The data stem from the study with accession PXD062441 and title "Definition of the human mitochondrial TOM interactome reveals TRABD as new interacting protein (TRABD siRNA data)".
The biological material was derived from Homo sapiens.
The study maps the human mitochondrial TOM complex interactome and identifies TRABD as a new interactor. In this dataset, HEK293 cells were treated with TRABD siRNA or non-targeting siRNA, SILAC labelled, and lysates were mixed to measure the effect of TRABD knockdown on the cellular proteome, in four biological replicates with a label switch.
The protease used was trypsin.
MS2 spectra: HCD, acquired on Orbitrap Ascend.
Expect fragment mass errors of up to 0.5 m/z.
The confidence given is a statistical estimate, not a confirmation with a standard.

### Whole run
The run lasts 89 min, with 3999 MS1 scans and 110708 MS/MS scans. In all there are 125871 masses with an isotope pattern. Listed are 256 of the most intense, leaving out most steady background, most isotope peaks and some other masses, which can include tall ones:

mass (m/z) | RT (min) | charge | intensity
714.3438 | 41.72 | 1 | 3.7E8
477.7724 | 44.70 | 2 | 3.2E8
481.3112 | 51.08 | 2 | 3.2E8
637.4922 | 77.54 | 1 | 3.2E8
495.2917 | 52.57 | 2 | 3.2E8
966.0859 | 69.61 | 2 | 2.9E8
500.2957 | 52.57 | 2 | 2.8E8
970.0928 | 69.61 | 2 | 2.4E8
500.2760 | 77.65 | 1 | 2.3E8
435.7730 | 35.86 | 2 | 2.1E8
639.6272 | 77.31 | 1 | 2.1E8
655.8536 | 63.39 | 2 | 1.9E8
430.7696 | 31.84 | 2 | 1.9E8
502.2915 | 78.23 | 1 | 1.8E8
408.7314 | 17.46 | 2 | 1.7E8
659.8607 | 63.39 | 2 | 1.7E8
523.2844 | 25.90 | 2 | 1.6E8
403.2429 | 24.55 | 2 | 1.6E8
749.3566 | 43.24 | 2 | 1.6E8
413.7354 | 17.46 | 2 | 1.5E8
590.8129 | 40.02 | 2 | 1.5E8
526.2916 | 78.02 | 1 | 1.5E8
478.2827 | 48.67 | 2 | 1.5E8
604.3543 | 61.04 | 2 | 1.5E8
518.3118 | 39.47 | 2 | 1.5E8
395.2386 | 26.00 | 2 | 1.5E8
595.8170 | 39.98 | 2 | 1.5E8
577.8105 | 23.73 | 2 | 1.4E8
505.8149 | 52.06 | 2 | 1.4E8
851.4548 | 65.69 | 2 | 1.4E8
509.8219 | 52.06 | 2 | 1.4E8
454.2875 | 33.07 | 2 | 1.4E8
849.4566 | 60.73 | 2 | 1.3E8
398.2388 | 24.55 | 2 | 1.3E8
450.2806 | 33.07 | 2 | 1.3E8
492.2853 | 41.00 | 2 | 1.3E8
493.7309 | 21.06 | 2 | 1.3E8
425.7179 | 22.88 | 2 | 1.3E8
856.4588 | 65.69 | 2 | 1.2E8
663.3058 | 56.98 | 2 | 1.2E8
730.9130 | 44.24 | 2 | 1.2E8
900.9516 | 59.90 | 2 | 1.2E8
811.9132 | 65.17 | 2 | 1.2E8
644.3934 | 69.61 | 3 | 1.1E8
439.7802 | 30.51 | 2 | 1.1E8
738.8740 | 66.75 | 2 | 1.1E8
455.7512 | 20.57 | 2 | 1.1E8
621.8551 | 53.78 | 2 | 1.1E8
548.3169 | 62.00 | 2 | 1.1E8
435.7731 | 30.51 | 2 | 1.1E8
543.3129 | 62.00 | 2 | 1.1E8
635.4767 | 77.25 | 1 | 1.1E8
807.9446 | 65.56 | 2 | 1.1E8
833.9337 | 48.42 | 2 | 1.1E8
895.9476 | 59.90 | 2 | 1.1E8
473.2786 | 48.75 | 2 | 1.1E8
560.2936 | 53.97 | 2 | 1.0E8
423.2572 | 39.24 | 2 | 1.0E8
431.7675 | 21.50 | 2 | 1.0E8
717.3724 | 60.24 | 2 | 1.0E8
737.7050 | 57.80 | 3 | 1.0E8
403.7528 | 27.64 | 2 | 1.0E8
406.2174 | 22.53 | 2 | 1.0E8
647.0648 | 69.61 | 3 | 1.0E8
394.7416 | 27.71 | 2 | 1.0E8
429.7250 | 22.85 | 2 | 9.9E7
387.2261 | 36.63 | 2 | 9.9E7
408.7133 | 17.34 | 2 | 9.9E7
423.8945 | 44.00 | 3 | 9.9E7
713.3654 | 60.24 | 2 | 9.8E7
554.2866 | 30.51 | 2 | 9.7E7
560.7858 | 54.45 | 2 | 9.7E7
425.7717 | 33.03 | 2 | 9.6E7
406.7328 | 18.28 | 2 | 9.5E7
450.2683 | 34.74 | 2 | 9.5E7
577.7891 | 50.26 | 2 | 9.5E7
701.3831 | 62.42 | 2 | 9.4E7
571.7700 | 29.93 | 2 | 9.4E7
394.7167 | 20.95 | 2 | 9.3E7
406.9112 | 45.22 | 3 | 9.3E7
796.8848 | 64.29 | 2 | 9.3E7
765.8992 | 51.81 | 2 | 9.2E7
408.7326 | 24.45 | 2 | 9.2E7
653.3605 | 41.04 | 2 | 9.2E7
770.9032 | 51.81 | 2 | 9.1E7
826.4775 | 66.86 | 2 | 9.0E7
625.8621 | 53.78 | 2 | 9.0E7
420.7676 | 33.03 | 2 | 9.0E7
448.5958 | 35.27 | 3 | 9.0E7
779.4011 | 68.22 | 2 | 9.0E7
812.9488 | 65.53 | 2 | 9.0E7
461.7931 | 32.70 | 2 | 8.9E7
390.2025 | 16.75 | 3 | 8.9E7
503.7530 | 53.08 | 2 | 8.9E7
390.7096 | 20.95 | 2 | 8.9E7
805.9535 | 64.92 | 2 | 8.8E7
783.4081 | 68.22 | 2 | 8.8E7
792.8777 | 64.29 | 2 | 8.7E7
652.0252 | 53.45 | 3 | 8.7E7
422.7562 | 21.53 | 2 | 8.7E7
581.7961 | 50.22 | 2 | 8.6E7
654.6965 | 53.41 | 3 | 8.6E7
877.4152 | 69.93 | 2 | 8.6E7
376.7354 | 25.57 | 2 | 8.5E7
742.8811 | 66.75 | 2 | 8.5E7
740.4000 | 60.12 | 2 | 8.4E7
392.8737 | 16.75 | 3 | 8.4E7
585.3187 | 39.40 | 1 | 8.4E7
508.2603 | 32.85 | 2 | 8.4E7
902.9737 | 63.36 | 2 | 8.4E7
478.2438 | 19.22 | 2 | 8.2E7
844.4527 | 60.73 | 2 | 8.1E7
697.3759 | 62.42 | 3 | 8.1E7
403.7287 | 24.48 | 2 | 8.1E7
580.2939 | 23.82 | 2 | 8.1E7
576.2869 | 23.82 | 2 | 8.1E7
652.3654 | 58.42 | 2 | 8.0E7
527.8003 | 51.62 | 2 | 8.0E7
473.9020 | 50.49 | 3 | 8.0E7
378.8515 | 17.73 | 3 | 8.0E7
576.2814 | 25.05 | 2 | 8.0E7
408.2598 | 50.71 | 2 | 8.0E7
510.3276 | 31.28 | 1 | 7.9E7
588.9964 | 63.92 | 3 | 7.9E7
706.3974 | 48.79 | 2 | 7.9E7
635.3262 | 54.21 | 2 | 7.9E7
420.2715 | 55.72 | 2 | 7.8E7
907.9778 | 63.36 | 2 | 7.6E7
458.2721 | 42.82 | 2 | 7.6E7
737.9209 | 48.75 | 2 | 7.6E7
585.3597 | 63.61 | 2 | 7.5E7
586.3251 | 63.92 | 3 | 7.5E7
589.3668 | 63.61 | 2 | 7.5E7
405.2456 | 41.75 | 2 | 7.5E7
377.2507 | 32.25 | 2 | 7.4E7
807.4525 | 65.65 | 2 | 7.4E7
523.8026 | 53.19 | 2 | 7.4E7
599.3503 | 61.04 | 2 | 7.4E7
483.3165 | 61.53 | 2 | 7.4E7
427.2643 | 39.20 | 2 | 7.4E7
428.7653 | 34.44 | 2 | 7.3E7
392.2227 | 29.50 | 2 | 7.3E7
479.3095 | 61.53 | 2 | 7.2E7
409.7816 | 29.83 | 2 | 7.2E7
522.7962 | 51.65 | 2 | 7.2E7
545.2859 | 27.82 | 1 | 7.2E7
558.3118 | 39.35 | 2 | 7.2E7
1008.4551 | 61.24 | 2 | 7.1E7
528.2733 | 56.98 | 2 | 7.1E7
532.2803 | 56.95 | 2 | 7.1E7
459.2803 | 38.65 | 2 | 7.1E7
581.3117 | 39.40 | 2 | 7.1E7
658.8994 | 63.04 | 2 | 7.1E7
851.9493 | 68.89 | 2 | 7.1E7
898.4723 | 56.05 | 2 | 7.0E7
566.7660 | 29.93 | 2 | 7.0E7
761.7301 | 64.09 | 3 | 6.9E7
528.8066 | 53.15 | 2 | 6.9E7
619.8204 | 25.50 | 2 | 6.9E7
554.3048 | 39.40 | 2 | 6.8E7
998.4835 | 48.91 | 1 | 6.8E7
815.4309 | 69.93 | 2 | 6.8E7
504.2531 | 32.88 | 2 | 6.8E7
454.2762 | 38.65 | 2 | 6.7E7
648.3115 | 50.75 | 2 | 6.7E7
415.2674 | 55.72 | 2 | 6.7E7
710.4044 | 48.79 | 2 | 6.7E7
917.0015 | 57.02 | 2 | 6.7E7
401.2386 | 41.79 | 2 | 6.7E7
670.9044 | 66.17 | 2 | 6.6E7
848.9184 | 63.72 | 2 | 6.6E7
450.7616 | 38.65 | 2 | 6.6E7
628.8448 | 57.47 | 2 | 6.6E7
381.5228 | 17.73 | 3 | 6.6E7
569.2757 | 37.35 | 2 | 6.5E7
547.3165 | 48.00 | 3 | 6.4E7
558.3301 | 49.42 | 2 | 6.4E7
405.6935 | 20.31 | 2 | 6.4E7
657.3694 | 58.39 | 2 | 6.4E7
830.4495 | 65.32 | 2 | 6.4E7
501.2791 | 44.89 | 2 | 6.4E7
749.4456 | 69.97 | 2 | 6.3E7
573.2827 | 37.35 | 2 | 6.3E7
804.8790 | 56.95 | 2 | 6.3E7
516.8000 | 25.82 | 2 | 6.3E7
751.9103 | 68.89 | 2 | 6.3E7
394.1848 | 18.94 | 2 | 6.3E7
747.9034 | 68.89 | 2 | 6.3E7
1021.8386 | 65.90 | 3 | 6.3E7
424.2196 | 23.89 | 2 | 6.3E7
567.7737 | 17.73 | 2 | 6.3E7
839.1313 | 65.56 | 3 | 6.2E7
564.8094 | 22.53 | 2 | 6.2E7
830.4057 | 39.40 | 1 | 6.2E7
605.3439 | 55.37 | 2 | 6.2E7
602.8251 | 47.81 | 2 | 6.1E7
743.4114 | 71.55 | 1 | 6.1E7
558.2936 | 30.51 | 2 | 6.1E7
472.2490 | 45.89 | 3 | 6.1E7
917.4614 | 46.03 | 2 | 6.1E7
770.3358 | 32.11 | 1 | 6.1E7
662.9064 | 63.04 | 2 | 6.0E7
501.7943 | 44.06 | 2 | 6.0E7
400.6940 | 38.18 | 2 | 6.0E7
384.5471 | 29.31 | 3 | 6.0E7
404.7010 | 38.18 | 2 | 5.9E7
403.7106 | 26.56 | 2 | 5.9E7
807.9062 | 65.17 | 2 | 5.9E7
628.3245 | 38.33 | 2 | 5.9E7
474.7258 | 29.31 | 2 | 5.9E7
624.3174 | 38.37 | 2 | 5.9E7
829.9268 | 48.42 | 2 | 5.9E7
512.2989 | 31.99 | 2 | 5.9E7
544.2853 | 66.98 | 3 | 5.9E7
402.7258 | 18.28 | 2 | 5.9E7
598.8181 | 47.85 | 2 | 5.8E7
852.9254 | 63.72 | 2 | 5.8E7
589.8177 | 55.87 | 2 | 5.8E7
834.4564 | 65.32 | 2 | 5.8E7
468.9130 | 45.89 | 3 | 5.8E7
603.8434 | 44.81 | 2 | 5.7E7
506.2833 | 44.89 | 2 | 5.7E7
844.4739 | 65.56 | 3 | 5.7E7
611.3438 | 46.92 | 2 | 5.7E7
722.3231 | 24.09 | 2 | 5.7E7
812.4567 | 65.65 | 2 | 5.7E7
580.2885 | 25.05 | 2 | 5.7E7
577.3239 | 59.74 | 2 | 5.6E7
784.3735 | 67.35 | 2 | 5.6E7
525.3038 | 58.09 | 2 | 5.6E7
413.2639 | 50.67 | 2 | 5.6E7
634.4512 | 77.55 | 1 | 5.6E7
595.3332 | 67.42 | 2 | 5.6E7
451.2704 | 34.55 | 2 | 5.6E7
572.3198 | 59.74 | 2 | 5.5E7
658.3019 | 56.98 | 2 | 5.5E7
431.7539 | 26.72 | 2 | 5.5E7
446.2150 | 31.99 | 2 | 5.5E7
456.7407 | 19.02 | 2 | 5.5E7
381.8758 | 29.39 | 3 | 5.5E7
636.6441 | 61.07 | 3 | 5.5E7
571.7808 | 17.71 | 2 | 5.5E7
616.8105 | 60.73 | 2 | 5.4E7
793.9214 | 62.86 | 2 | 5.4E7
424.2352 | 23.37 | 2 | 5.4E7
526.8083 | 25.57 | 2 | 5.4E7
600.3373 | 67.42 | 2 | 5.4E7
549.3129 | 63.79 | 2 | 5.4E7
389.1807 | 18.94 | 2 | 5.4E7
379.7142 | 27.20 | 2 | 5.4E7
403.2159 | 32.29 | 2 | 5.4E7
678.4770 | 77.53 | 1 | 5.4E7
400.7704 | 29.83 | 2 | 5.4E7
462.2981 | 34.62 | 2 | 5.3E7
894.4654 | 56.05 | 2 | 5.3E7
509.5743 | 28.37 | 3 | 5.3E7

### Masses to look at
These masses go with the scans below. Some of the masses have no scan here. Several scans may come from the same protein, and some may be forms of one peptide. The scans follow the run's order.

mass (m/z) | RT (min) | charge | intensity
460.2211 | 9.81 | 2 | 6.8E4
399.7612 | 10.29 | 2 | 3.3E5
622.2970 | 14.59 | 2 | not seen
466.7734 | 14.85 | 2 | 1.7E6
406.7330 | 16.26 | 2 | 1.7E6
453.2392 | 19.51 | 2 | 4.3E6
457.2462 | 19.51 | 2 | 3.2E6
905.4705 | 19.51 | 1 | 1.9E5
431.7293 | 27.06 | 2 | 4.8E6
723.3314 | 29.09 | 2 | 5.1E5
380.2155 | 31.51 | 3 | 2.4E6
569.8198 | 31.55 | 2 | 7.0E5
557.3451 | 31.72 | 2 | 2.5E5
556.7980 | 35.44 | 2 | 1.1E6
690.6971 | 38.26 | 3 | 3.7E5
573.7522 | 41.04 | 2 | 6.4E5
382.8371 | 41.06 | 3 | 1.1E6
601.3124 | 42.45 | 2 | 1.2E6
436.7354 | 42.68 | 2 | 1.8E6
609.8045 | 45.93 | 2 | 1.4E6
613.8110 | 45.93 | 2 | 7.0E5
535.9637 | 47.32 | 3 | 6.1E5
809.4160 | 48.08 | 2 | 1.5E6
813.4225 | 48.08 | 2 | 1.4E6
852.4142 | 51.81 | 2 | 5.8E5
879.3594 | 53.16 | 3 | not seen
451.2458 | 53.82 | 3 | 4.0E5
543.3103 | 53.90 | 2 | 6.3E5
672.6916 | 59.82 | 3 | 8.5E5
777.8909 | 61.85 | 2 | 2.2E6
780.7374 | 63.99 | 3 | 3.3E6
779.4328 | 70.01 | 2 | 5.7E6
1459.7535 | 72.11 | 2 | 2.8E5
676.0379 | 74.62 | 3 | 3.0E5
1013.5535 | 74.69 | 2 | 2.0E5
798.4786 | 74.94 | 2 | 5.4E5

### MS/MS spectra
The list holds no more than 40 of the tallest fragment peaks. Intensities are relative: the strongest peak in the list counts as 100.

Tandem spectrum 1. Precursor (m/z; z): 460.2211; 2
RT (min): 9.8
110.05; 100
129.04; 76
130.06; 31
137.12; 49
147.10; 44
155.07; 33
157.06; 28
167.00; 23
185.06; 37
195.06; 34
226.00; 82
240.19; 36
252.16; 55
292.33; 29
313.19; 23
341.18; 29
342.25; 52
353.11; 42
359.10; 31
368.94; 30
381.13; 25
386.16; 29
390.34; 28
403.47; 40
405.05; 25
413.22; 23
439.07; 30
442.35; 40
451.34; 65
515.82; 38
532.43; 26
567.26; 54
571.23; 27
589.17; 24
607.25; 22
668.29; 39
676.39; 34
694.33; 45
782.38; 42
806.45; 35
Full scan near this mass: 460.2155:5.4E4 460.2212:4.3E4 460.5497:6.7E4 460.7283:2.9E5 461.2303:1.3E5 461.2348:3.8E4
Assigned peaks: 226.00 = y2+; 451.34 = precursor-H2O++; 252.16 = b2+; 567.26 = y5+; 137.12 = y1-H2O+; 694.33 = b6+; 353.11 = b3+; 782.38 = y7+; 668.29 = y6+; 155.07 = y1+; 341.18 = y3+
Putative peptide: HNTPEDAK[Label:13C(6)15N(2)] (99%)

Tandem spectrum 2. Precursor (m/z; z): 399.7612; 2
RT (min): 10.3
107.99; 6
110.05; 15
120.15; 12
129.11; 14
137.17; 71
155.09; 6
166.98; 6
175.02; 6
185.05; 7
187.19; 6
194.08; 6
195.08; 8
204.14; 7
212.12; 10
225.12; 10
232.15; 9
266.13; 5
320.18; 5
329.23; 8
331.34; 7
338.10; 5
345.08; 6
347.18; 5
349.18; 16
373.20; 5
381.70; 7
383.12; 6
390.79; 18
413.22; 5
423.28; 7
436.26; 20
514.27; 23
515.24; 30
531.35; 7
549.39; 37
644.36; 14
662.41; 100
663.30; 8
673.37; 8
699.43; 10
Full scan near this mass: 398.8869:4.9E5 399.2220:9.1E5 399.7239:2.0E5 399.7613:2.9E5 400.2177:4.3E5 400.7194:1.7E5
Assigned peaks: 662.41 = y6+; 137.17 = y1-H2O+; 549.39 = y5+; 436.26 = y4+; 390.79 = precursor-H2O++; 349.18 = y3+; 110.05 = imm H; 644.36 = b6+; 212.12 = y2+; 232.15 = b2-H2O+; 195.08 = y2-NH3+; 663.30 = y6+ isotope; 531.35 = y5-H2O+; 155.09 = y1+; 194.08 = y2-H2O+
Putative peptide: K[Label:13C(6)15N(2)]LLSHGK[Label:13C(6)15N(2)] (99%)

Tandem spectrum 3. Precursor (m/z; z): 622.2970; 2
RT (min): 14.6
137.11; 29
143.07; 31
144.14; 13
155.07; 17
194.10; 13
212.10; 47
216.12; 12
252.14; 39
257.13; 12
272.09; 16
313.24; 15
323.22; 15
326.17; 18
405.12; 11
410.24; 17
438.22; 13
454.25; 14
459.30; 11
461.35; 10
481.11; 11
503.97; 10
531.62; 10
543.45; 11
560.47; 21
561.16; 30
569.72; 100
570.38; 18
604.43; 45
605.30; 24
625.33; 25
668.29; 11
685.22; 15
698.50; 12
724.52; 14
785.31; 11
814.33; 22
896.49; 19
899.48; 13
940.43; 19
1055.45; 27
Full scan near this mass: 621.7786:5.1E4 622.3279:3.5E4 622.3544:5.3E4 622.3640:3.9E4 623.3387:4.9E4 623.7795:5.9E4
Assigned peaks: 569.72 = y11-H2O++; 137.11 = y1-H2O+; 1055.45 = y10+; 625.33 = y6+; 940.43 = y9+; 410.24 = y4+; 155.07 = y1+; 323.22 = y3+; 313.24 = y6++; 724.52 = y7+
Putative peptide: STDSEVSQSPAK[Label:13C(6)15N(2)] (99%)

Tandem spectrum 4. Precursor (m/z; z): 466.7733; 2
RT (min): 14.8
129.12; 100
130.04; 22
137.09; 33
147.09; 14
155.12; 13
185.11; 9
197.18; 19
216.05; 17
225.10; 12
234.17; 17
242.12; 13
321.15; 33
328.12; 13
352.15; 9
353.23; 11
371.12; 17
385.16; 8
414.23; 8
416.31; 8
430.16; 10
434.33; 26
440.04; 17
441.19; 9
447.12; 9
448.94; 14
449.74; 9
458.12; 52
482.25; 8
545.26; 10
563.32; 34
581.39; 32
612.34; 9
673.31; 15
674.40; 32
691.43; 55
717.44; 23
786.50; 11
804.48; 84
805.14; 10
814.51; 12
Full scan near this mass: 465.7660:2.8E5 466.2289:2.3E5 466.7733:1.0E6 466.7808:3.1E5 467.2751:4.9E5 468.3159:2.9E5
Assigned peaks: 129.12 = y1-H2O+; 804.48 = y7+; 691.43 = y6+; 458.12 = precursor-H2O++; 563.32 = y5+; 321.15 = y3+; 674.40 = y6-NH3+; 434.33 = y4+; 234.17 = y2+; 147.09 = y1+; 242.12 = b2+; 225.10 = b2-NH3+; 786.50 = b7+; 353.23 = b3-NH3+; 612.34 = b5+; 482.25 = b4-NH3+; 416.31 = y4-H2O+
Putative peptide: KLQELSSK (99%)

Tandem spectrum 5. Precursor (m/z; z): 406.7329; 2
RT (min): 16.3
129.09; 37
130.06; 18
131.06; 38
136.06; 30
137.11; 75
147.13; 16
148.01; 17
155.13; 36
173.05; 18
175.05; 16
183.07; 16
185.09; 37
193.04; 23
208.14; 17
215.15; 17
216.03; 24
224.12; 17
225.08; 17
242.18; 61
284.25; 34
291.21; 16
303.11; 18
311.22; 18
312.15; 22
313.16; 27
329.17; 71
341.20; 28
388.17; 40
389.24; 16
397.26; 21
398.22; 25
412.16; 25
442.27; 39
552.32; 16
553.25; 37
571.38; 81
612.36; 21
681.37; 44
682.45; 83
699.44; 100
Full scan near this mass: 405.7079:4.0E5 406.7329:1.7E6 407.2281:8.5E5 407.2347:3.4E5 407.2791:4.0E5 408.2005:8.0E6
Assigned peaks: 699.44 = y6+; 571.38 = y5+; 137.11 = y1-H2O+; 329.17 = y3+; 242.18 = y2+ or b2+; 442.27 = y4+; 155.13 = y1+; 312.15 = y3-NH3+; 311.22 = y3-H2O+; 225.08 = b2-NH3+ or y2-NH3+; 224.12 = b2-H2O+ or y2-H2O+
Putative peptide: LQELSSK[Label:13C(6)15N(2)] (99%)

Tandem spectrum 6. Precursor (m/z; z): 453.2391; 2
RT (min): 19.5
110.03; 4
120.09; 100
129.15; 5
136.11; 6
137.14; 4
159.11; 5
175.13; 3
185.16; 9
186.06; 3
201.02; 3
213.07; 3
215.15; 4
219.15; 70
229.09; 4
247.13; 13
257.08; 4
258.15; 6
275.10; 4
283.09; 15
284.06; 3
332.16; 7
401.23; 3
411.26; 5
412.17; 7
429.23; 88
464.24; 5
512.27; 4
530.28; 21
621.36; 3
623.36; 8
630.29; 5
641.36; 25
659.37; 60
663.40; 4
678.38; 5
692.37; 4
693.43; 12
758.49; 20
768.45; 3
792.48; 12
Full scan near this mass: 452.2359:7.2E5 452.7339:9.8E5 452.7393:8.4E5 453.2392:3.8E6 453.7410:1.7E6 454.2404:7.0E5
Assigned peaks: 429.23 = y4+; 219.15 = a2+; 659.37 = y6+; 641.36 = y6-H2O+; 530.28 = y5+; 758.49 = y7+; 247.13 = b2+; 332.16 = y3+; 412.17 = y4-NH3+; 258.15 = y2-NH3+; 129.15 = y1-H2O+; 411.26 = y4-H2O+; 512.27 = y5-H2O+; 229.09 = b2-H2O+; 275.10 = y2+; 215.15 = y4++
Putative peptide: FVETPGQK (99%)

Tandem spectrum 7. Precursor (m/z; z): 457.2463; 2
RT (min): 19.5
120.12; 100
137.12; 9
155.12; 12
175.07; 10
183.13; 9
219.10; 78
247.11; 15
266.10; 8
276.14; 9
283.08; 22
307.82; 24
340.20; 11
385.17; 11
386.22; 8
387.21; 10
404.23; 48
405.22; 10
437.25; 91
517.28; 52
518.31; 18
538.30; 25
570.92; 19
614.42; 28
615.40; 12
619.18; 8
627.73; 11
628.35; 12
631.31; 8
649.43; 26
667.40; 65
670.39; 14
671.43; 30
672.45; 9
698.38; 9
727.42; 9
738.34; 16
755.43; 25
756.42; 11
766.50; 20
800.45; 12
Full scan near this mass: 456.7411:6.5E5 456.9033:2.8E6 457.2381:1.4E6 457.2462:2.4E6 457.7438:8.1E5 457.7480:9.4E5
Relative to scan 6, the neutral mass is about 8.01 Da heavier. Shared peaks include scan 6's b2+. Moved by the same mass: that scan's y2+ to 283.08, y3+ to 340.20, y4+ to 437.25, y5+ to 538.30, y6+ to 667.40.
Assigned peaks: 437.25 = y4+; 219.10 = a2+; 667.40 = y6+; 538.30 = y5+; 283.08 = y2+; 766.50 = y7+; 247.11 = b2+; 155.12 = y1+; 340.20 = y3+; 137.12 = y1-H2O+; 631.31 = b6+
Putative peptide: FVETPGQK[Label:13C(6)15N(2)] (99%)

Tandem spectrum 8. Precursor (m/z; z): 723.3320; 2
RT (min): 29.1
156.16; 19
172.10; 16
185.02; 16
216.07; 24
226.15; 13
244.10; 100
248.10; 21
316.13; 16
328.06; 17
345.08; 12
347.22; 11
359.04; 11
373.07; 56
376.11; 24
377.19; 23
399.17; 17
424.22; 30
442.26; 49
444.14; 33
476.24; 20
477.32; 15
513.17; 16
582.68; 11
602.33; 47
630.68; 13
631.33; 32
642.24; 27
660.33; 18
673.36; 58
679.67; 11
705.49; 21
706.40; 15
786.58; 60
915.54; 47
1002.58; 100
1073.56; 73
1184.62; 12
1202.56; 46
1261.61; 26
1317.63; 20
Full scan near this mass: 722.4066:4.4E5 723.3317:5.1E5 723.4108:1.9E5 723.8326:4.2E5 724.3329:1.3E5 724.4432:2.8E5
Assigned peaks: 1002.58 = y9+; 244.10 = b2+ or y2+; 1073.56 = y10+; 786.58 = y7+; 673.36 = y6+; 373.07 = b3+; 442.26 = y4+; 602.33 = y5+; 915.54 = y8+; 1202.56 = y11+; 444.14 = b4+; 424.22 = y4-H2O+; 642.24 = b6-H2O+; 216.07 = a2+; 1317.63 = y12+; 660.33 = b6+; 513.17 = b5-H2O+; 226.15 = b2-H2O+ or y2-H2O+; 345.08 = a3+; 1184.62 = y11-H2O+
Putative peptide: [Carbamidomethyl]-ADEASELAC[Carbamidomethyl]PTPK (75%)

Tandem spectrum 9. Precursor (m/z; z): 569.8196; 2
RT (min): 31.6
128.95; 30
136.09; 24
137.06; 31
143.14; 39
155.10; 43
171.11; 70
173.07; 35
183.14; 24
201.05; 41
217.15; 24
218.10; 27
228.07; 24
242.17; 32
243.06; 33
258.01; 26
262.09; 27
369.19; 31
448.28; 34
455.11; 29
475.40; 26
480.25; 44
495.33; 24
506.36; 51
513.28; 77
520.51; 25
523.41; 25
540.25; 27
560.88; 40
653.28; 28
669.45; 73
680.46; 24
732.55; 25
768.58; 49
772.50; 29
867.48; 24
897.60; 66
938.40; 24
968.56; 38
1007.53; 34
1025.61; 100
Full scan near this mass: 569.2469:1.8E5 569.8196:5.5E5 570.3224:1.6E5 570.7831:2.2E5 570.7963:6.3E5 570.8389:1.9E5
Assigned peaks: 1025.61 = y9+; 513.28 = y9++; 669.45 = y5+; 171.11 = b2+; 897.60 = y7+; 506.36 = y4+; 768.58 = y6+; 155.10 = y1+; 560.88 = precursor-H2O++; 143.14 = a2+; 968.56 = y8+; 242.17 = b3+; 369.19 = y3+; 137.06 = y1-H2O+; 136.09 = imm Y
Putative peptide: LGAEVYHTLK[Label:13C(6)15N(2)] (99%)

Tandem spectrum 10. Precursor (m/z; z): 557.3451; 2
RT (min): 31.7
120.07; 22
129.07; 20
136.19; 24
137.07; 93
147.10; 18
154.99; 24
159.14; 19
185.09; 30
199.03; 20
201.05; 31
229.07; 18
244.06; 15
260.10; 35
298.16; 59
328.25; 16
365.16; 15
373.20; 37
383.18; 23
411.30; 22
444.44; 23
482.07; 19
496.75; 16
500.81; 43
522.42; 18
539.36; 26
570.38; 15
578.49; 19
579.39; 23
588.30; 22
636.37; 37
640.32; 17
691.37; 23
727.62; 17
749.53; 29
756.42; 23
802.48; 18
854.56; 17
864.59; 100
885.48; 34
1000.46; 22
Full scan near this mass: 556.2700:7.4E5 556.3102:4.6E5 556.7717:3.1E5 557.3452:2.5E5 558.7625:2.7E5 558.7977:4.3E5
Assigned peaks: 864.59 = y8+; 137.07 = y1-H2O+; 500.81 = y9++; 636.37 = y6+; 749.53 = y7+; 154.99 = y1+; 579.39 = y5+; 1000.46 = y9+; 482.07 = y4+; 365.16 = b3+
Putative peptide: LK[Label:13C(6)15N(2)]DIGPEVVK[Label:13C(6)15N(2)] (99%)

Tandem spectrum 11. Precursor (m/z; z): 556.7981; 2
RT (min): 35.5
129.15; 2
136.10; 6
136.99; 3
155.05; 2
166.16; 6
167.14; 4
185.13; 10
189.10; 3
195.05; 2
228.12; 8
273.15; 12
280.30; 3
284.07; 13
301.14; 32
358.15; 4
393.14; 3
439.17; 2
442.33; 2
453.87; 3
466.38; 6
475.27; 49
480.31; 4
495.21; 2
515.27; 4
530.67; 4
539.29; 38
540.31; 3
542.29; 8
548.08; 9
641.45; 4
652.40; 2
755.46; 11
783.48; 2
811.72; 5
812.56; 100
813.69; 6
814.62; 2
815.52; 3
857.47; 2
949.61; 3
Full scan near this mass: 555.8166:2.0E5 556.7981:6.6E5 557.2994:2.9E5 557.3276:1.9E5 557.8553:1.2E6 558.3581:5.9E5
Assigned peaks: 812.56 = y7+; 475.27 = y8++; 301.14 = b2+; 284.07 = b2-NH3+; 273.15 = a2+; 755.46 = y6+; 185.13 = y1+; 548.08 = precursor-H2O++; 542.29 = y4+; 813.69 = y7+ isotope; 358.15 = b3+; 641.45 = y5+; 280.30 = y2-H2O+; 949.61 = y8+; 815.52 = b7+
Putative peptide: YHGNVMLLR[Label:13C(6)15N(4)] (99%)

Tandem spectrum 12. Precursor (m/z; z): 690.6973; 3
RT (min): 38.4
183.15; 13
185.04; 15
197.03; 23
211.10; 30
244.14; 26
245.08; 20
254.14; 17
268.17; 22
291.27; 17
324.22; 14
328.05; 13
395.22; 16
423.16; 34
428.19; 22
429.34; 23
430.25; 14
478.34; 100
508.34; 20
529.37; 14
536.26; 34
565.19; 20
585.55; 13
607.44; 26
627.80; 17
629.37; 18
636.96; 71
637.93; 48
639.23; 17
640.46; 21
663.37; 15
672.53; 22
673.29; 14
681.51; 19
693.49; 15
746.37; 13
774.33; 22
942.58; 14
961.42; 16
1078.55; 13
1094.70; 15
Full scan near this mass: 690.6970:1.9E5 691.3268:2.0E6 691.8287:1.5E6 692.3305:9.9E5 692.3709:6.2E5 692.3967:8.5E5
Assigned peaks: nothing assigned
Putative peptide: no reliable match

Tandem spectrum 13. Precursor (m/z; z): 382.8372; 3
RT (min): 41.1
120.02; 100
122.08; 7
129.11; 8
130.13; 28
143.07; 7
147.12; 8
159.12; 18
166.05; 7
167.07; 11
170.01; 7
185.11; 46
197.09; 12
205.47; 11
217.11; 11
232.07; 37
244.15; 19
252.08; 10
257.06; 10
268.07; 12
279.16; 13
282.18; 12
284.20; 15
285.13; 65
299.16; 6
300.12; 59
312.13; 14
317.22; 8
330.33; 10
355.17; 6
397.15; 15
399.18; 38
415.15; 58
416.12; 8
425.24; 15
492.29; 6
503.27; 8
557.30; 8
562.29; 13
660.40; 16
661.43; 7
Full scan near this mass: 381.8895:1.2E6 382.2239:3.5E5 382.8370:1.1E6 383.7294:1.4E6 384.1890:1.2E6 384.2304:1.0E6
Assigned peaks: 120.02 = imm F; 285.13 = b2+; 300.12 = y2+; 415.15 = y3+; 185.11 = y1+; 399.18 = b3+; 159.12 = imm W; 284.20 = b4-H2O++; 397.15 = y3-H2O+; 562.29 = y4+; 167.07 = y1-H2O+; 257.06 = a2+; 416.12 = y3+ isotope; 143.07 = b2++
Putative peptide: FHNWFDDR[Label:13C(6)15N(4)] (99%)

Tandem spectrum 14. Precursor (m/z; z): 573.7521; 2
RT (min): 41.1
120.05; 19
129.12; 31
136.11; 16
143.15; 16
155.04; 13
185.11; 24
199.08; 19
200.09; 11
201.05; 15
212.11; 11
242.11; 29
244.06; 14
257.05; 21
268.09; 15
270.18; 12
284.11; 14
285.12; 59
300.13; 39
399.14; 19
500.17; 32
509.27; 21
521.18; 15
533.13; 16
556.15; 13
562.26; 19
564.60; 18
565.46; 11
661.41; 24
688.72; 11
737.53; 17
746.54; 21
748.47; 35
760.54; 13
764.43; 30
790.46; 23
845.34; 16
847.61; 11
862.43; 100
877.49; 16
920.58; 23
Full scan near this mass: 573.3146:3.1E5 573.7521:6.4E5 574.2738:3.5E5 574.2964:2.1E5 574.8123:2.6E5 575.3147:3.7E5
The same neutral mass as scan 13, at another charge and at about the same time. The peaks in common include that scan's b2+, b3+, y1+, y2+ and y4+.
Assigned peaks: 862.43 = y6+; 285.12 = b2+; 300.13 = y2+; 748.47 = y5+; 500.17 = y7++; 185.11 = y1+; 257.05 = a2+; 399.14 = b3+; 562.26 = y4+; 564.60 = precursor-H2O++; 845.34 = y6-NH3+
Putative peptide: FHNWFDDR[Label:13C(6)15N(4)] (99%)

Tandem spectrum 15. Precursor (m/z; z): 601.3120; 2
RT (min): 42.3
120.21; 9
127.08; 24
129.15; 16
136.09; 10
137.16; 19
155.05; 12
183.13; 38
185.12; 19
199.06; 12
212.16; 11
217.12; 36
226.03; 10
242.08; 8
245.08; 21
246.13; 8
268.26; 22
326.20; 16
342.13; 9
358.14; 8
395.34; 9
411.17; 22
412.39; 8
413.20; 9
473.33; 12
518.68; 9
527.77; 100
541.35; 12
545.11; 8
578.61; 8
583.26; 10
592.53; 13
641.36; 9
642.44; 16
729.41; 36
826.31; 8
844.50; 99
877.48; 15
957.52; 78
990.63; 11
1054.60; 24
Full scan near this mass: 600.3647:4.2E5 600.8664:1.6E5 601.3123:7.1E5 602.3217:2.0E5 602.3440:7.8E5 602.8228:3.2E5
Assigned peaks: 527.77 = y10++; 844.50 = y8+; 957.52 = y9+; 217.12 = a2+; 729.41 = y7+; 1054.60 = y10+; 268.26 = y2+; 245.08 = b2+; 137.16 = y1-H2O+; 642.44 = y6+; 592.53 = precursor-H2O++; 541.35 = y5+; 473.33 = b4+; 155.05 = y1+; 358.14 = b3+
Putative peptide: FPLDSTGSELK[Label:13C(6)15N(2)] (99%)

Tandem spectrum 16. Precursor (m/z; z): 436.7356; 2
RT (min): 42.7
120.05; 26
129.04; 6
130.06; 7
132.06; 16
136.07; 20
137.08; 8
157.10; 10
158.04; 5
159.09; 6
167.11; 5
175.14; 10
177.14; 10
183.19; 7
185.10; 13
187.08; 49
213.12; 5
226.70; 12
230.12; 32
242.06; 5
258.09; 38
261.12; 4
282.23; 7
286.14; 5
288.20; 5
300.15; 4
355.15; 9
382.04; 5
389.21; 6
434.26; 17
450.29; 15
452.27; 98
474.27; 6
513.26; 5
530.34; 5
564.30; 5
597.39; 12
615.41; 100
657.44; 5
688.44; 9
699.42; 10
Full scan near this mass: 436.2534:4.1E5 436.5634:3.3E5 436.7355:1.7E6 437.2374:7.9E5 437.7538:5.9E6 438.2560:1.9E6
Assigned peaks: 615.41 = y5+; 452.27 = y4+; 258.09 = b2+; 230.12 = a2+; 136.07 = imm Y; 434.26 = y4-H2O+; 185.10 = y1+; 226.70 = y4++; 688.44 = b6+; 355.15 = y3+; 159.09 = imm W; 167.11 = y1-H2O+; 242.06 = y2+
Putative peptide: AWYPLGR[Label:13C(6)15N(4)] (99%)

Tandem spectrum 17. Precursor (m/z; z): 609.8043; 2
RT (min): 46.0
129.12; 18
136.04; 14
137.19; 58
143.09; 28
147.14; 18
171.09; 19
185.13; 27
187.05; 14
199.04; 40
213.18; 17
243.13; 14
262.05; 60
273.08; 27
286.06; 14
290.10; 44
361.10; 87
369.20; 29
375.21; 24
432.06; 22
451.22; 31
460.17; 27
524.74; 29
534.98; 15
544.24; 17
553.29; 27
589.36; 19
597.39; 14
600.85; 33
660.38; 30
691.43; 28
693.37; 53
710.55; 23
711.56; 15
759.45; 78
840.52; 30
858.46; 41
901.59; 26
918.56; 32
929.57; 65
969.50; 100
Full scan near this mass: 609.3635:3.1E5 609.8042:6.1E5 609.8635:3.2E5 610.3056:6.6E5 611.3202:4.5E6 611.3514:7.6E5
Assigned peaks: 361.10 = b3+; 759.45 = y7+; 929.57 = y9+; 262.05 = a2+ or y2+; 290.10 = b2+; 858.46 = y8+; 600.85 = precursor-H2O++; 660.38 = y6+; 840.52 = y8-H2O+; 460.17 = b4+; 273.08 = b2-NH3+; 375.21 = y3+; 589.36 = y5+; 147.14 = y1+; 129.12 = y1-H2O+
Putative peptide: C[Carbamidomethyl]EAVVADVLDK (99%)

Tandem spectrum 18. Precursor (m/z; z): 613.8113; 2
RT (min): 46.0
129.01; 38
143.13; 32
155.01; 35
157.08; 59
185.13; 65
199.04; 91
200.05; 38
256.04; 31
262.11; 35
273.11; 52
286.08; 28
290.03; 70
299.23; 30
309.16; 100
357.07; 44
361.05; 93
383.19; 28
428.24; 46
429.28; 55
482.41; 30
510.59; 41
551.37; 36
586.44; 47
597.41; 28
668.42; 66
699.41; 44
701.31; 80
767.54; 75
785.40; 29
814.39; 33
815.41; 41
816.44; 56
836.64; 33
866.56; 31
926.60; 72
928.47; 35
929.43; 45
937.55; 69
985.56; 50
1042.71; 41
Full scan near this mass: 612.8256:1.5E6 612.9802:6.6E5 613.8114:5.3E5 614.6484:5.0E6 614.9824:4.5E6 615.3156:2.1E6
Against scan 17, this peptide measures about 8.01 Da heavier. Shared peaks include that scan's b2+ and b3+. Moved by the same mass: that scan's y1+ to 155.01, y3+ to 383.19, y5+ to 597.41, y6+ to 668.42, y7+ to 767.54.
Assigned peaks: 361.05 = b3+; 767.54 = y7+; 290.03 = b2+; 937.55 = y9+; 668.42 = y6+; 262.11 = a2+; 155.01 = y1+; 866.56 = y8+; 482.41 = y4+; 299.23 = y5++; 597.41 = y5+; 383.19 = y3+
Putative peptide: C[Carbamidomethyl]EAVVADVLDK[Label:13C(6)15N(2)] (99%)

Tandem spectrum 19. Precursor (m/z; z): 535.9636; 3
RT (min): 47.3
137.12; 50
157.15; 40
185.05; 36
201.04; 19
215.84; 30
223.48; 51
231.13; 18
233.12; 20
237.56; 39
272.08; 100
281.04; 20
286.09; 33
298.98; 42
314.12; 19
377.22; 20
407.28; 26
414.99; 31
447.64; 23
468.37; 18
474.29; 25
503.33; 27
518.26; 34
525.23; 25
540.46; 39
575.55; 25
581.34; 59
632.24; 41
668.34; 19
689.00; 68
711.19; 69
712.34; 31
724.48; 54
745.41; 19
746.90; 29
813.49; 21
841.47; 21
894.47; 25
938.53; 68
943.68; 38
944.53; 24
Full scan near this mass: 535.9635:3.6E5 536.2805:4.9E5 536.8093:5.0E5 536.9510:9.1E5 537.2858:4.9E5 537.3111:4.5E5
Assigned peaks: 938.53 = y8+; 581.34 = y5+; 137.12 = y1-H2O+; 237.56 = b4++; 518.26 = y9++; 286.09 = b5++; 746.90 = y13++; 474.29 = b4+; 894.47 = b8+; 447.64 = b8++; 841.47 = y7+; 377.22 = b3+; 668.34 = b6+
Putative peptide: LPR[Label:13C(6)15N(4)]PPPPEMPESLK[Label:13C(6)15N(2)] (99%)

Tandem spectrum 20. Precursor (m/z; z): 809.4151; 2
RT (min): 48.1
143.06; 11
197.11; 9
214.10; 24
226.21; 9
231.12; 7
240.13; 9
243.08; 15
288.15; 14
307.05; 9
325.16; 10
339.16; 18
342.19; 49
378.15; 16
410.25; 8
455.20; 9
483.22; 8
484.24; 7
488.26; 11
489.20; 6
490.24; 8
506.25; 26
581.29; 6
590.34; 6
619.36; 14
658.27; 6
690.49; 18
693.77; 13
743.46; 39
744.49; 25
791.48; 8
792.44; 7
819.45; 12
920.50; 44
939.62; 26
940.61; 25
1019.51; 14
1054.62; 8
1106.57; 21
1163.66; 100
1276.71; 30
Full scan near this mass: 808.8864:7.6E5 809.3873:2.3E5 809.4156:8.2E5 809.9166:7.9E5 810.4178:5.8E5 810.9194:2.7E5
Assigned peaks: 1163.66 = y11+; 342.19 = b3+; 920.50 = y8+; 1276.71 = y12+; 506.25 = y4+; 214.10 = b2+; 1106.57 = y10+; 690.49 = y6+; 378.15 = y3+; 1019.51 = y9+; 619.36 = y5+; 819.45 = y7+; 488.26 = y4-H2O+; 325.16 = b3-NH3+; 197.11 = b2-NH3+; 455.20 = b4+; 307.05 = y2+; 410.25 = y7++; 581.29 = b6-H2O+
Putative peptide: VNQIGSVTEAIQAC[Carbamidomethyl]K (99%)

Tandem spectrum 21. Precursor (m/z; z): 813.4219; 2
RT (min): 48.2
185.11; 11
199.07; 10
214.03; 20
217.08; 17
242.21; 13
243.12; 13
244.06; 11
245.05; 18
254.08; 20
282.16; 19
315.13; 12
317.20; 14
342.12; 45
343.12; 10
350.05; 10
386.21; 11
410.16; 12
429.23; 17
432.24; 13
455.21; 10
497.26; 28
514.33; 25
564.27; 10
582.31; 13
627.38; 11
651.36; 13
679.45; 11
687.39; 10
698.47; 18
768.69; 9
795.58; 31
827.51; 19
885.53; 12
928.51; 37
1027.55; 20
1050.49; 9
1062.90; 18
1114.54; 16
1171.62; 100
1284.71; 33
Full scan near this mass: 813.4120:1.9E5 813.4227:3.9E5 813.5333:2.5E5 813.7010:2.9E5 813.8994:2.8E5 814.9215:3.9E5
Relative to scan 20, the neutral mass is about 8.01 Da heavier. The peaks in common include scan 20's b2+, b3+ and b4+. Moved by the same mass: that scan's y2+ to 315.13, y3+ to 386.21, y4+ to 514.33, y5+ to 627.38, y7+ to 827.51.
Assigned peaks: 1171.62 = y11+; 342.12 = b3+; 928.51 = y8+; 1284.71 = y12+; 497.26 = y4-NH3+; 514.33 = y4+; 1027.55 = y9+; 214.03 = b2+; 827.51 = y7+; 698.47 = y6+ or b7+; 1114.54 = y10+; 582.31 = b6-NH3+; 315.13 = y2+; 627.38 = y5+; 386.21 = y3+; 455.21 = b4+
Putative peptide: VNQIGSVTEAIQAC[Carbamidomethyl]K[Label:13C(6)15N(2)] (99%)

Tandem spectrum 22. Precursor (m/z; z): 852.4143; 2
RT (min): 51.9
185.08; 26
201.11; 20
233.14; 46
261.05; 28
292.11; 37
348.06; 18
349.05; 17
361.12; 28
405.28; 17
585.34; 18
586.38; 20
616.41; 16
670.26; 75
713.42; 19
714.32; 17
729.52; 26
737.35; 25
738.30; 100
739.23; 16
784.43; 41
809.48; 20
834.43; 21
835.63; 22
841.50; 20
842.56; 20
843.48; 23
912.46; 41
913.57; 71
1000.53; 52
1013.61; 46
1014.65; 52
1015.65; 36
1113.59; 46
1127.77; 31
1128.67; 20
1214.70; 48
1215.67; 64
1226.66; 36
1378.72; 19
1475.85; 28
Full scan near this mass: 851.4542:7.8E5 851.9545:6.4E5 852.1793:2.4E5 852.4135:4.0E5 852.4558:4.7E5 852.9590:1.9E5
Assigned peaks: 670.26 = y6+; 913.57 = y8+; 1000.53 = y9+; 1113.59 = y10+; 784.43 = y7+; 1226.66 = y11+; 361.12 = y3+; 843.48 = precursor-H2O++
Putative peptide: SVYQLLSENPPDGER (99%)

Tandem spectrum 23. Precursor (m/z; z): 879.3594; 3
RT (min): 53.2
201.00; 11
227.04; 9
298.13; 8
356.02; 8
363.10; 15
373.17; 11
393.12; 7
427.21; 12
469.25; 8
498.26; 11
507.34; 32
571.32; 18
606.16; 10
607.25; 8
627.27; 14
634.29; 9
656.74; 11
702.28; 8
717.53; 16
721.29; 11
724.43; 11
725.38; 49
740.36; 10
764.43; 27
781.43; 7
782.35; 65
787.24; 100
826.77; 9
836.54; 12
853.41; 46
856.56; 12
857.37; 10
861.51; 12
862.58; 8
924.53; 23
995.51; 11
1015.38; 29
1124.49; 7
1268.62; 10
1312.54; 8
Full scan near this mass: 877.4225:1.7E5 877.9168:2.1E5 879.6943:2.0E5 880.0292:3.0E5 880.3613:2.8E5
Assigned peaks: 782.35 = y7+; 725.38 = y6+; 853.41 = y8+; 1015.38 = b8+; 764.43 = y7-H2O+; 924.53 = y9+ or y18++; 571.32 = y4+; 427.21 = y8++; 995.51 = y10+; 498.26 = y10++; 721.29 = b12++; 702.28 = b5+; 1312.54 = b11+; 1124.49 = y11+
Putative peptide: FSFC[Carbamidomethyl]C[Carbamidomethyl]SPEPEAEAEAAAGPGPC[Carbamidomethyl]ER[Label:13C(6)15N(4)] (90%)

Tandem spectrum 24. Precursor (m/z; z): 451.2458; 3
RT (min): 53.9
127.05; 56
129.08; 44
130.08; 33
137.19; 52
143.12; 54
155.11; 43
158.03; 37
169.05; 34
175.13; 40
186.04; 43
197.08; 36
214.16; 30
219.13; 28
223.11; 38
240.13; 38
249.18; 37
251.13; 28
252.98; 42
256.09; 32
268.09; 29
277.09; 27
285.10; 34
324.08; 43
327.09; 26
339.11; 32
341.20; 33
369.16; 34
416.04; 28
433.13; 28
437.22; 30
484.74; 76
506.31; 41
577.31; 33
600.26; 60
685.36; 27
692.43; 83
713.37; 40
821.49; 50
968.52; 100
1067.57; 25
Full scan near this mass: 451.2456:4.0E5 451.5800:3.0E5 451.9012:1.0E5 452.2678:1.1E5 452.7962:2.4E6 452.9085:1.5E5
Assigned peaks: 968.52 = y7+; 692.43 = y5+; 484.74 = y7++; 821.49 = y6+; 155.11 = y1+; 186.04 = a2+; 506.31 = y4+; 197.08 = b2-NH3+; 285.10 = b3+; 369.16 = y3+; 256.09 = y2+; 214.16 = b2+; 268.09 = b3-NH3+; 1067.57 = y8+
Putative peptide: VNAVFEWHITK[Label:13C(6)15N(2)] (99%)

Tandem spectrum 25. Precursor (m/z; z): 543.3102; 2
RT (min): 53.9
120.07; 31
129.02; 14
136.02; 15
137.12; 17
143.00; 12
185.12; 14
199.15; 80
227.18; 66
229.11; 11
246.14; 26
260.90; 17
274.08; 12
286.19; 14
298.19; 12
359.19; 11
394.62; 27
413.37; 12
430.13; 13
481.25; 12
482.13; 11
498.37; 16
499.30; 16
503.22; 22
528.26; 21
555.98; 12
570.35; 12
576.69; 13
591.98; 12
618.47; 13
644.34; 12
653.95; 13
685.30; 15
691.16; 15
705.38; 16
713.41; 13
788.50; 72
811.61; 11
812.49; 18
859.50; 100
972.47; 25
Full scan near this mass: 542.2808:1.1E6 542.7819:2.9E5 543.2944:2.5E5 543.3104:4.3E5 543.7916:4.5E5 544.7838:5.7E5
Assigned peaks: 859.50 = y7+; 199.15 = a2+; 788.50 = y6+; 227.18 = b2+; 394.62 = y6++; 972.47 = y8+; 528.26 = y4+; 137.12 = y1-H2O+; 691.16 = y5+; 136.02 = imm Y; 286.19 = y2+; 430.13 = y7++; 298.19 = b3+
Putative peptide: ILAPYLEMK[Label:13C(6)15N(2)] (99%)

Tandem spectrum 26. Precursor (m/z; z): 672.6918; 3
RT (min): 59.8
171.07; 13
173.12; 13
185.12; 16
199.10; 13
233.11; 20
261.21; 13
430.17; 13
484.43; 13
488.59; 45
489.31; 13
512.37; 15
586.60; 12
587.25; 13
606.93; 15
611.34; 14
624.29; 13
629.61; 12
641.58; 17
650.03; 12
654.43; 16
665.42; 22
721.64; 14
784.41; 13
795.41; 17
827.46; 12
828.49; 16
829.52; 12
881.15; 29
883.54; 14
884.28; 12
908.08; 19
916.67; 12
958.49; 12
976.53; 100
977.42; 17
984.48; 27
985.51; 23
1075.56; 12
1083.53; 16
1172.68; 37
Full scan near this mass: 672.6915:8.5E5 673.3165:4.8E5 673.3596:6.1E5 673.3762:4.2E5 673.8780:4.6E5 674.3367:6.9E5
Assigned peaks: 976.53 = y8+; 488.59 = y8++; 1172.68 = y10+; 881.15 = y16++; 665.42 = y5+; 977.42 = y8+ isotope; 828.49 = y15-H2O++; 185.12 = y1+; 430.17 = b5+ or y11+++; 916.67 = b18++; 958.49 = y8-H2O+; 1075.56 = y9+
Putative peptide: AAISSGIEDPVPTLHLTER[Label:13C(6)15N(4)] (90%)

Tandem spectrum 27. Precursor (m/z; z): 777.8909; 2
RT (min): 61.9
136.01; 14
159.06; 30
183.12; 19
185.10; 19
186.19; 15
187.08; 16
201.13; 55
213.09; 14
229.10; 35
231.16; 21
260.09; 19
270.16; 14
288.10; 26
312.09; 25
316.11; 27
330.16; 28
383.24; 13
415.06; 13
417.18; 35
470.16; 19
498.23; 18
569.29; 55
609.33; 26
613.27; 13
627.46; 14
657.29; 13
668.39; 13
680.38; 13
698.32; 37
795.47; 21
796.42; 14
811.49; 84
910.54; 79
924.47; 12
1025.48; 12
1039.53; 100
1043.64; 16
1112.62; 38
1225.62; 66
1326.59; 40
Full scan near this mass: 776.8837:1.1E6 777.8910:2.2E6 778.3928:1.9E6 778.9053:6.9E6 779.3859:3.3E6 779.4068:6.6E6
Assigned peaks: 1039.53 = y9+; 811.49 = y7+; 910.54 = y8+; 1225.62 = y10+; 569.29 = y5+; 201.13 = a2+; 1326.59 = y11+; 698.32 = y6+; 229.10 = b2+; 159.06 = imm W; 330.16 = b3+; 312.09 = b3-H2O+; 498.23 = b4-H2O+; 1043.64 = b9+; 613.27 = y10++; 680.38 = y6-H2O+; 383.24 = y3+; 1025.48 = b9-H2O+
Putative peptide: EVTWEVLEGEVEK[Label:13C(6)15N(2)] (99%)

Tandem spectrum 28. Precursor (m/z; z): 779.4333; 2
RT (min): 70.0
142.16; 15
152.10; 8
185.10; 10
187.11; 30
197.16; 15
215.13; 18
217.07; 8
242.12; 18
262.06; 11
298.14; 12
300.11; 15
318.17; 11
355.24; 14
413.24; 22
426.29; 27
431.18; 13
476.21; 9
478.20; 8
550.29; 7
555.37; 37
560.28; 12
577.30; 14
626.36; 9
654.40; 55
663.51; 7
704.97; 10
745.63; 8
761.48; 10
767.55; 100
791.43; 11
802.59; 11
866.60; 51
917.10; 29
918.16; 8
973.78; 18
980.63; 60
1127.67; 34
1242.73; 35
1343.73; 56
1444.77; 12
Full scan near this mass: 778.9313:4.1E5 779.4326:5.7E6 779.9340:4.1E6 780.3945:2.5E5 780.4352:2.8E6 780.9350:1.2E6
Assigned peaks: 767.55 = y7+; 980.63 = y9+; 1343.73 = y12+; 654.40 = y6+; 866.60 = y8+; 555.37 = y5+; 1242.73 = y11+; 1127.67 = y10+; 187.11 = a2+; 426.29 = y4+; 413.24 = b4-H2O+; 215.13 = b2+; 242.12 = y2+; 197.16 = b2-H2O+; 355.24 = y3+; 431.18 = b4+; 560.28 = b5-H2O+; 1444.77 = y13+; 298.14 = b3-H2O+; 791.43 = b7+; 663.51 = y12-H2O++; 550.29 = a5+
Putative peptide: LTTDFNVIVEALSK[Label:13C(6)15N(2)] (99%)

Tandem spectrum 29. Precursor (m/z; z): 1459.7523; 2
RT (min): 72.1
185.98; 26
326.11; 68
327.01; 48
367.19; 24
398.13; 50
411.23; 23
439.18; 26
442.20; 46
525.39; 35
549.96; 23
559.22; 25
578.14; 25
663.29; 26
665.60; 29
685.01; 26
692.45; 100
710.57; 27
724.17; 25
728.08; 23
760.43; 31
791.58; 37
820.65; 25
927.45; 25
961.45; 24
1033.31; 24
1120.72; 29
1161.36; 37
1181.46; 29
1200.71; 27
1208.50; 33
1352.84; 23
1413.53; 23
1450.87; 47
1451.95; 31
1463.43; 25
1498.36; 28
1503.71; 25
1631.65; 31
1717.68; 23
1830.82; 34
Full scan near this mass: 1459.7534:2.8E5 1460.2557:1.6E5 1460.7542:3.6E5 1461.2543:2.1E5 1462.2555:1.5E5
Assigned peaks: 692.45 = y6+; 398.13 = b3+; 1450.87 = precursor-H2O++; 791.58 = y7+; 1830.82 = y17+; 367.19 = y3+; 961.45 = y9+ or a9+; 1717.68 = y16+; 1413.53 = y13+; 728.08 = b6+
Putative peptide: YYALC[Carbamidomethyl]GFGGVLSC[Carbamidomethyl]GLTHTAVVPLDLVK[Label:13C(6)15N(2)] (90%)

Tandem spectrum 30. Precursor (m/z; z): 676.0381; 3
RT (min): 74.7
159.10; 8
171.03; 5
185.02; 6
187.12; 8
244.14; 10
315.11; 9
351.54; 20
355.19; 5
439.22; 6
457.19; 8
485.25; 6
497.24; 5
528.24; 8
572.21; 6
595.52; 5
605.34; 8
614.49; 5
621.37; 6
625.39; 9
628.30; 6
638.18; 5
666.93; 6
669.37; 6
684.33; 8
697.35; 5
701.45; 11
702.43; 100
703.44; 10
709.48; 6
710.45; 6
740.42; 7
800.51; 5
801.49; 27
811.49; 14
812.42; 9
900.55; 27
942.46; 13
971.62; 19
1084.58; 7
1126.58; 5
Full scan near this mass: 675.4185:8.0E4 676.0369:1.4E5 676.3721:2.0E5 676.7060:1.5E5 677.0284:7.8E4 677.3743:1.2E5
Assigned peaks: 702.43 = y6+; 801.49 = y7+; 900.55 = y8+; 971.62 = y9+; 811.49 = b10+; 942.46 = b11+; 244.14 = b3+; 703.44 = y6+ isotope; 315.11 = b4+; 812.42 = b10+ isotope; 684.33 = y6-H2O+; 187.12 = b2+; 457.19 = a6+; 605.34 = y5+; 528.24 = b12++; 159.10 = a2+; 1084.58 = y10+; 740.42 = b9+; 669.37 = b8+; 485.25 = b6+; 185.02 = y1+; 1126.58 = b13+
Putative peptide: DAGAGLLAAAMIAVVPGYISR[Label:13C(6)15N(4)] (99%)

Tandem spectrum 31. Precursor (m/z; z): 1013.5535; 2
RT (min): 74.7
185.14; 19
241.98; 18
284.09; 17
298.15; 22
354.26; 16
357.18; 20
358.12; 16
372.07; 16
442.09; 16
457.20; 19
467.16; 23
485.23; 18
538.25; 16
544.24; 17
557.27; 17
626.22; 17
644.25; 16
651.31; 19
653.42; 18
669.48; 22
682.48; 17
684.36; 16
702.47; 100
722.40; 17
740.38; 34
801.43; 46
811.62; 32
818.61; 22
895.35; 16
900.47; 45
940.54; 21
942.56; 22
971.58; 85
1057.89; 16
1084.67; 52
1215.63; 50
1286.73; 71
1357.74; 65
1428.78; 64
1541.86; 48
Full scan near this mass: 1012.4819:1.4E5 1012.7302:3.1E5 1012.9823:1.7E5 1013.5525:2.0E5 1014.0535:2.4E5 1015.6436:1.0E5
Same neutral mass as scan 30, at another charge and at about the same time. Shared peaks include that scan's b10+, b11+, y1+, y6+, y7+, y8+, y9+ and y10+.
Assigned peaks: 702.47 = y6+; 971.58 = y9+; 1286.73 = y12+; 1357.74 = y13+; 1428.78 = y14+; 1084.67 = y10+; 1215.63 = y11+; 1541.86 = y15+; 801.43 = y7+; 900.47 = y8+; 740.38 = b9+; 811.62 = b10+; 467.16 = b6-H2O+; 298.15 = b4-NH3+; 669.48 = b8+; 942.56 = b11+; 651.31 = b8-H2O+; 457.20 = a6+; 185.14 = y1+; 485.23 = b6+; 722.40 = b9-H2O+; 354.26 = b5-H2O+; 372.07 = b5+; 684.36 = y6-H2O+
Putative peptide: DAGAGLLAAAMIAVVPGYISR[Label:13C(6)15N(4)] (99%)

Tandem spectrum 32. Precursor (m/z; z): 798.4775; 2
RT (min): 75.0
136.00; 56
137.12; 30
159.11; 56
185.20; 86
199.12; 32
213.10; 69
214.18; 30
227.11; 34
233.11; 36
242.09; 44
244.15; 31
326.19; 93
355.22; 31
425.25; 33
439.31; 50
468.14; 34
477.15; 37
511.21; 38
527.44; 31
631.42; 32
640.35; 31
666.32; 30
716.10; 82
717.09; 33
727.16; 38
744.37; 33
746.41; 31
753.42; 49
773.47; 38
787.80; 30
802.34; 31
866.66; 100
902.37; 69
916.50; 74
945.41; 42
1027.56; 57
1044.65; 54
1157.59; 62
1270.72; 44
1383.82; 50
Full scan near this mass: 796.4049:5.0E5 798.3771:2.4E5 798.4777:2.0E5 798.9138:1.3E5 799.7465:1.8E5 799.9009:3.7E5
Assigned peaks: 326.19 = b3+; 185.20 = a2+; 916.50 = y7+; 213.10 = b2+; 1157.59 = y9+; 136.00 = imm Y; 1044.65 = y8+; 1383.82 = y11+; 439.31 = b4+; 753.42 = y6+; 1270.72 = y10+; 511.21 = y4+; 640.35 = y5+
Putative peptide: LVLLLQYLENLEK[Label:13C(6)15N(2)] (99%)

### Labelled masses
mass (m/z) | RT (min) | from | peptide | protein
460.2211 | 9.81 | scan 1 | HNTPEDAK[Label:13C(6)15N(2)] | STT3A
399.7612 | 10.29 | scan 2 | K[Label:13C(6)15N(2)]LLSHGK[Label:13C(6)15N(2)] | RPL6
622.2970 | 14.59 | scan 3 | STDSEVSQSPAK[Label:13C(6)15N(2)] | CNOT3
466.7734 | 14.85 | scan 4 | KLQELSSK | FASN
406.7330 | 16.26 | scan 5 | LQELSSK[Label:13C(6)15N(2)] | FASN
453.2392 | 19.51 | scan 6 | FVETPGQK | SSB
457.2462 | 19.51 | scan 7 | FVETPGQK[Label:13C(6)15N(2)] | SSB
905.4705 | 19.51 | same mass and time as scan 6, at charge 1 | FVETPGQK | SSB
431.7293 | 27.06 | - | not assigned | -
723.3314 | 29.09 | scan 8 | [Carbamidomethyl]-ADEASELAC[Carbamidomethyl]PTPK (uncertain) | FASN, if the peptide is right
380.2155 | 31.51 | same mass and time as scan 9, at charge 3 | LGAEVYHTLK[Label:13C(6)15N(2)] | ENO2
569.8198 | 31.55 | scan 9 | LGAEVYHTLK[Label:13C(6)15N(2)] | ENO2
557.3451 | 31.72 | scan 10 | LK[Label:13C(6)15N(2)]DIGPEVVK[Label:13C(6)15N(2)] | HSD17B4
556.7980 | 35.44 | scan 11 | YHGNVMLLR[Label:13C(6)15N(4)] | FASN
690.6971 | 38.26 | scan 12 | not assigned | -
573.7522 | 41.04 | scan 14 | FHNWFDDR[Label:13C(6)15N(4)] | STT3A
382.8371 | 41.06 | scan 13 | FHNWFDDR[Label:13C(6)15N(4)] | STT3A
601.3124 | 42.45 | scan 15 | FPLDSTGSELK[Label:13C(6)15N(2)] | UBFD1
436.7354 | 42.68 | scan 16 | AWYPLGR[Label:13C(6)15N(4)] | STT3A (or a close relative)
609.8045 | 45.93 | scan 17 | C[Carbamidomethyl]EAVVADVLDK | HSD17B4
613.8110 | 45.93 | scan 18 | C[Carbamidomethyl]EAVVADVLDK[Label:13C(6)15N(2)] | HSD17B4
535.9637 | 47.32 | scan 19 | LPR[Label:13C(6)15N(4)]PPPPEMPESLK[Label:13C(6)15N(2)] | SLC25A3
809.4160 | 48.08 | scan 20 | VNQIGSVTEAIQAC[Carbamidomethyl]K | ENO2
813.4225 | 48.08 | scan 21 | VNQIGSVTEAIQAC[Carbamidomethyl]K[Label:13C(6)15N(2)] | ENO2
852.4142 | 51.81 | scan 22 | SVYQLLSENPPDGER | THOC1
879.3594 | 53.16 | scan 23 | FSFC[Carbamidomethyl]C[Carbamidomethyl]SPEPEAEAEAAAGPGPC[Carbamidomethyl]ER[Label:13C(6)15N(4)] | SQSTM1
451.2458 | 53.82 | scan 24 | VNAVFEWHITK[Label:13C(6)15N(2)] | HSD17B4
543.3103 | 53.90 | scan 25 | ILAPYLEMK[Label:13C(6)15N(2)] | THOC1
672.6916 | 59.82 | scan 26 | AAISSGIEDPVPTLHLTER[Label:13C(6)15N(4)] | CNOT3
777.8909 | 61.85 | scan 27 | EVTWEVLEGEVEK[Label:13C(6)15N(2)] | SSB
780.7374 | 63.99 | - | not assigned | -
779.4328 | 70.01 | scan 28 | LTTDFNVIVEALSK[Label:13C(6)15N(2)] | SSB
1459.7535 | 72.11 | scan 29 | YYALC[Carbamidomethyl]GFGGVLSC[Carbamidomethyl]GLTHTAVVPLDLVK[Label:13C(6)15N(2)] | a variant or close relative of SLC25A3
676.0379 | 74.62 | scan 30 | DAGAGLLAAAMIAVVPGYISR[Label:13C(6)15N(4)] | STT3A
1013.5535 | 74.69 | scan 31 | DAGAGLLAAAMIAVVPGYISR[Label:13C(6)15N(4)] | STT3A
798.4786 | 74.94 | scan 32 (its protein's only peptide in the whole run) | LVLLLQYLENLEK[Label:13C(6)15N(2)] | SMG1 (rests on one peptide)

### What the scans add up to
- Scans 1, 13, 14, 16, 30 and 31: 4 peptides of Dolichyl-diphosphooligosaccharide--protein glycosyltransferase subunit STT3A (STT3A, P46977). These scans cover residues 68-82, 140-160 and 514-521 of its 705 residues. 1 of the peptides could also come from a close relative.
- Scans 3 and 26: 2 peptides of CCR4-NOT transcription complex subunit 3 (CNOT3, O75175). These scans cover residues 291-302 and 550-568 of its 753 residues.
- Scans 4, 5 and 11: 3 peptides of Fatty acid synthase (FASN, P49327). These scans cover residues 2186-2193 and 2439-2447 of its 2511 residues. Scan 8 may belong here too.
- Scans 6, 7, 27 and 28: 3 peptides of Lupus La protein (SSB, P05455). These scans cover residues 61-74, 167-174 and 300-312 of its 408 residues.
- Scans 9, 20 and 21: 2 peptides of Gamma-enolase (ENO2, P09104). These scans cover residues 184-193 and 344-358 of its 434 residues.
- Scans 10, 17, 18 and 24: 3 peptides of Peroxisomal multifunctional enzyme type 2 (HSD17B4, P51659). These scans cover residues 425-435, 635-644 and 646-656 of its 736 residues.
- Scans 19 and 29: 2 peptides of Solute carrier family 25 member 3 (SLC25A3, Q00325) or of its close relatives.
- Scans 22 and 25: 2 peptides of THO complex subunit 1 (THOC1, Q96FV9). These scans cover residues 359-373 and 587-595 of its 657 residues.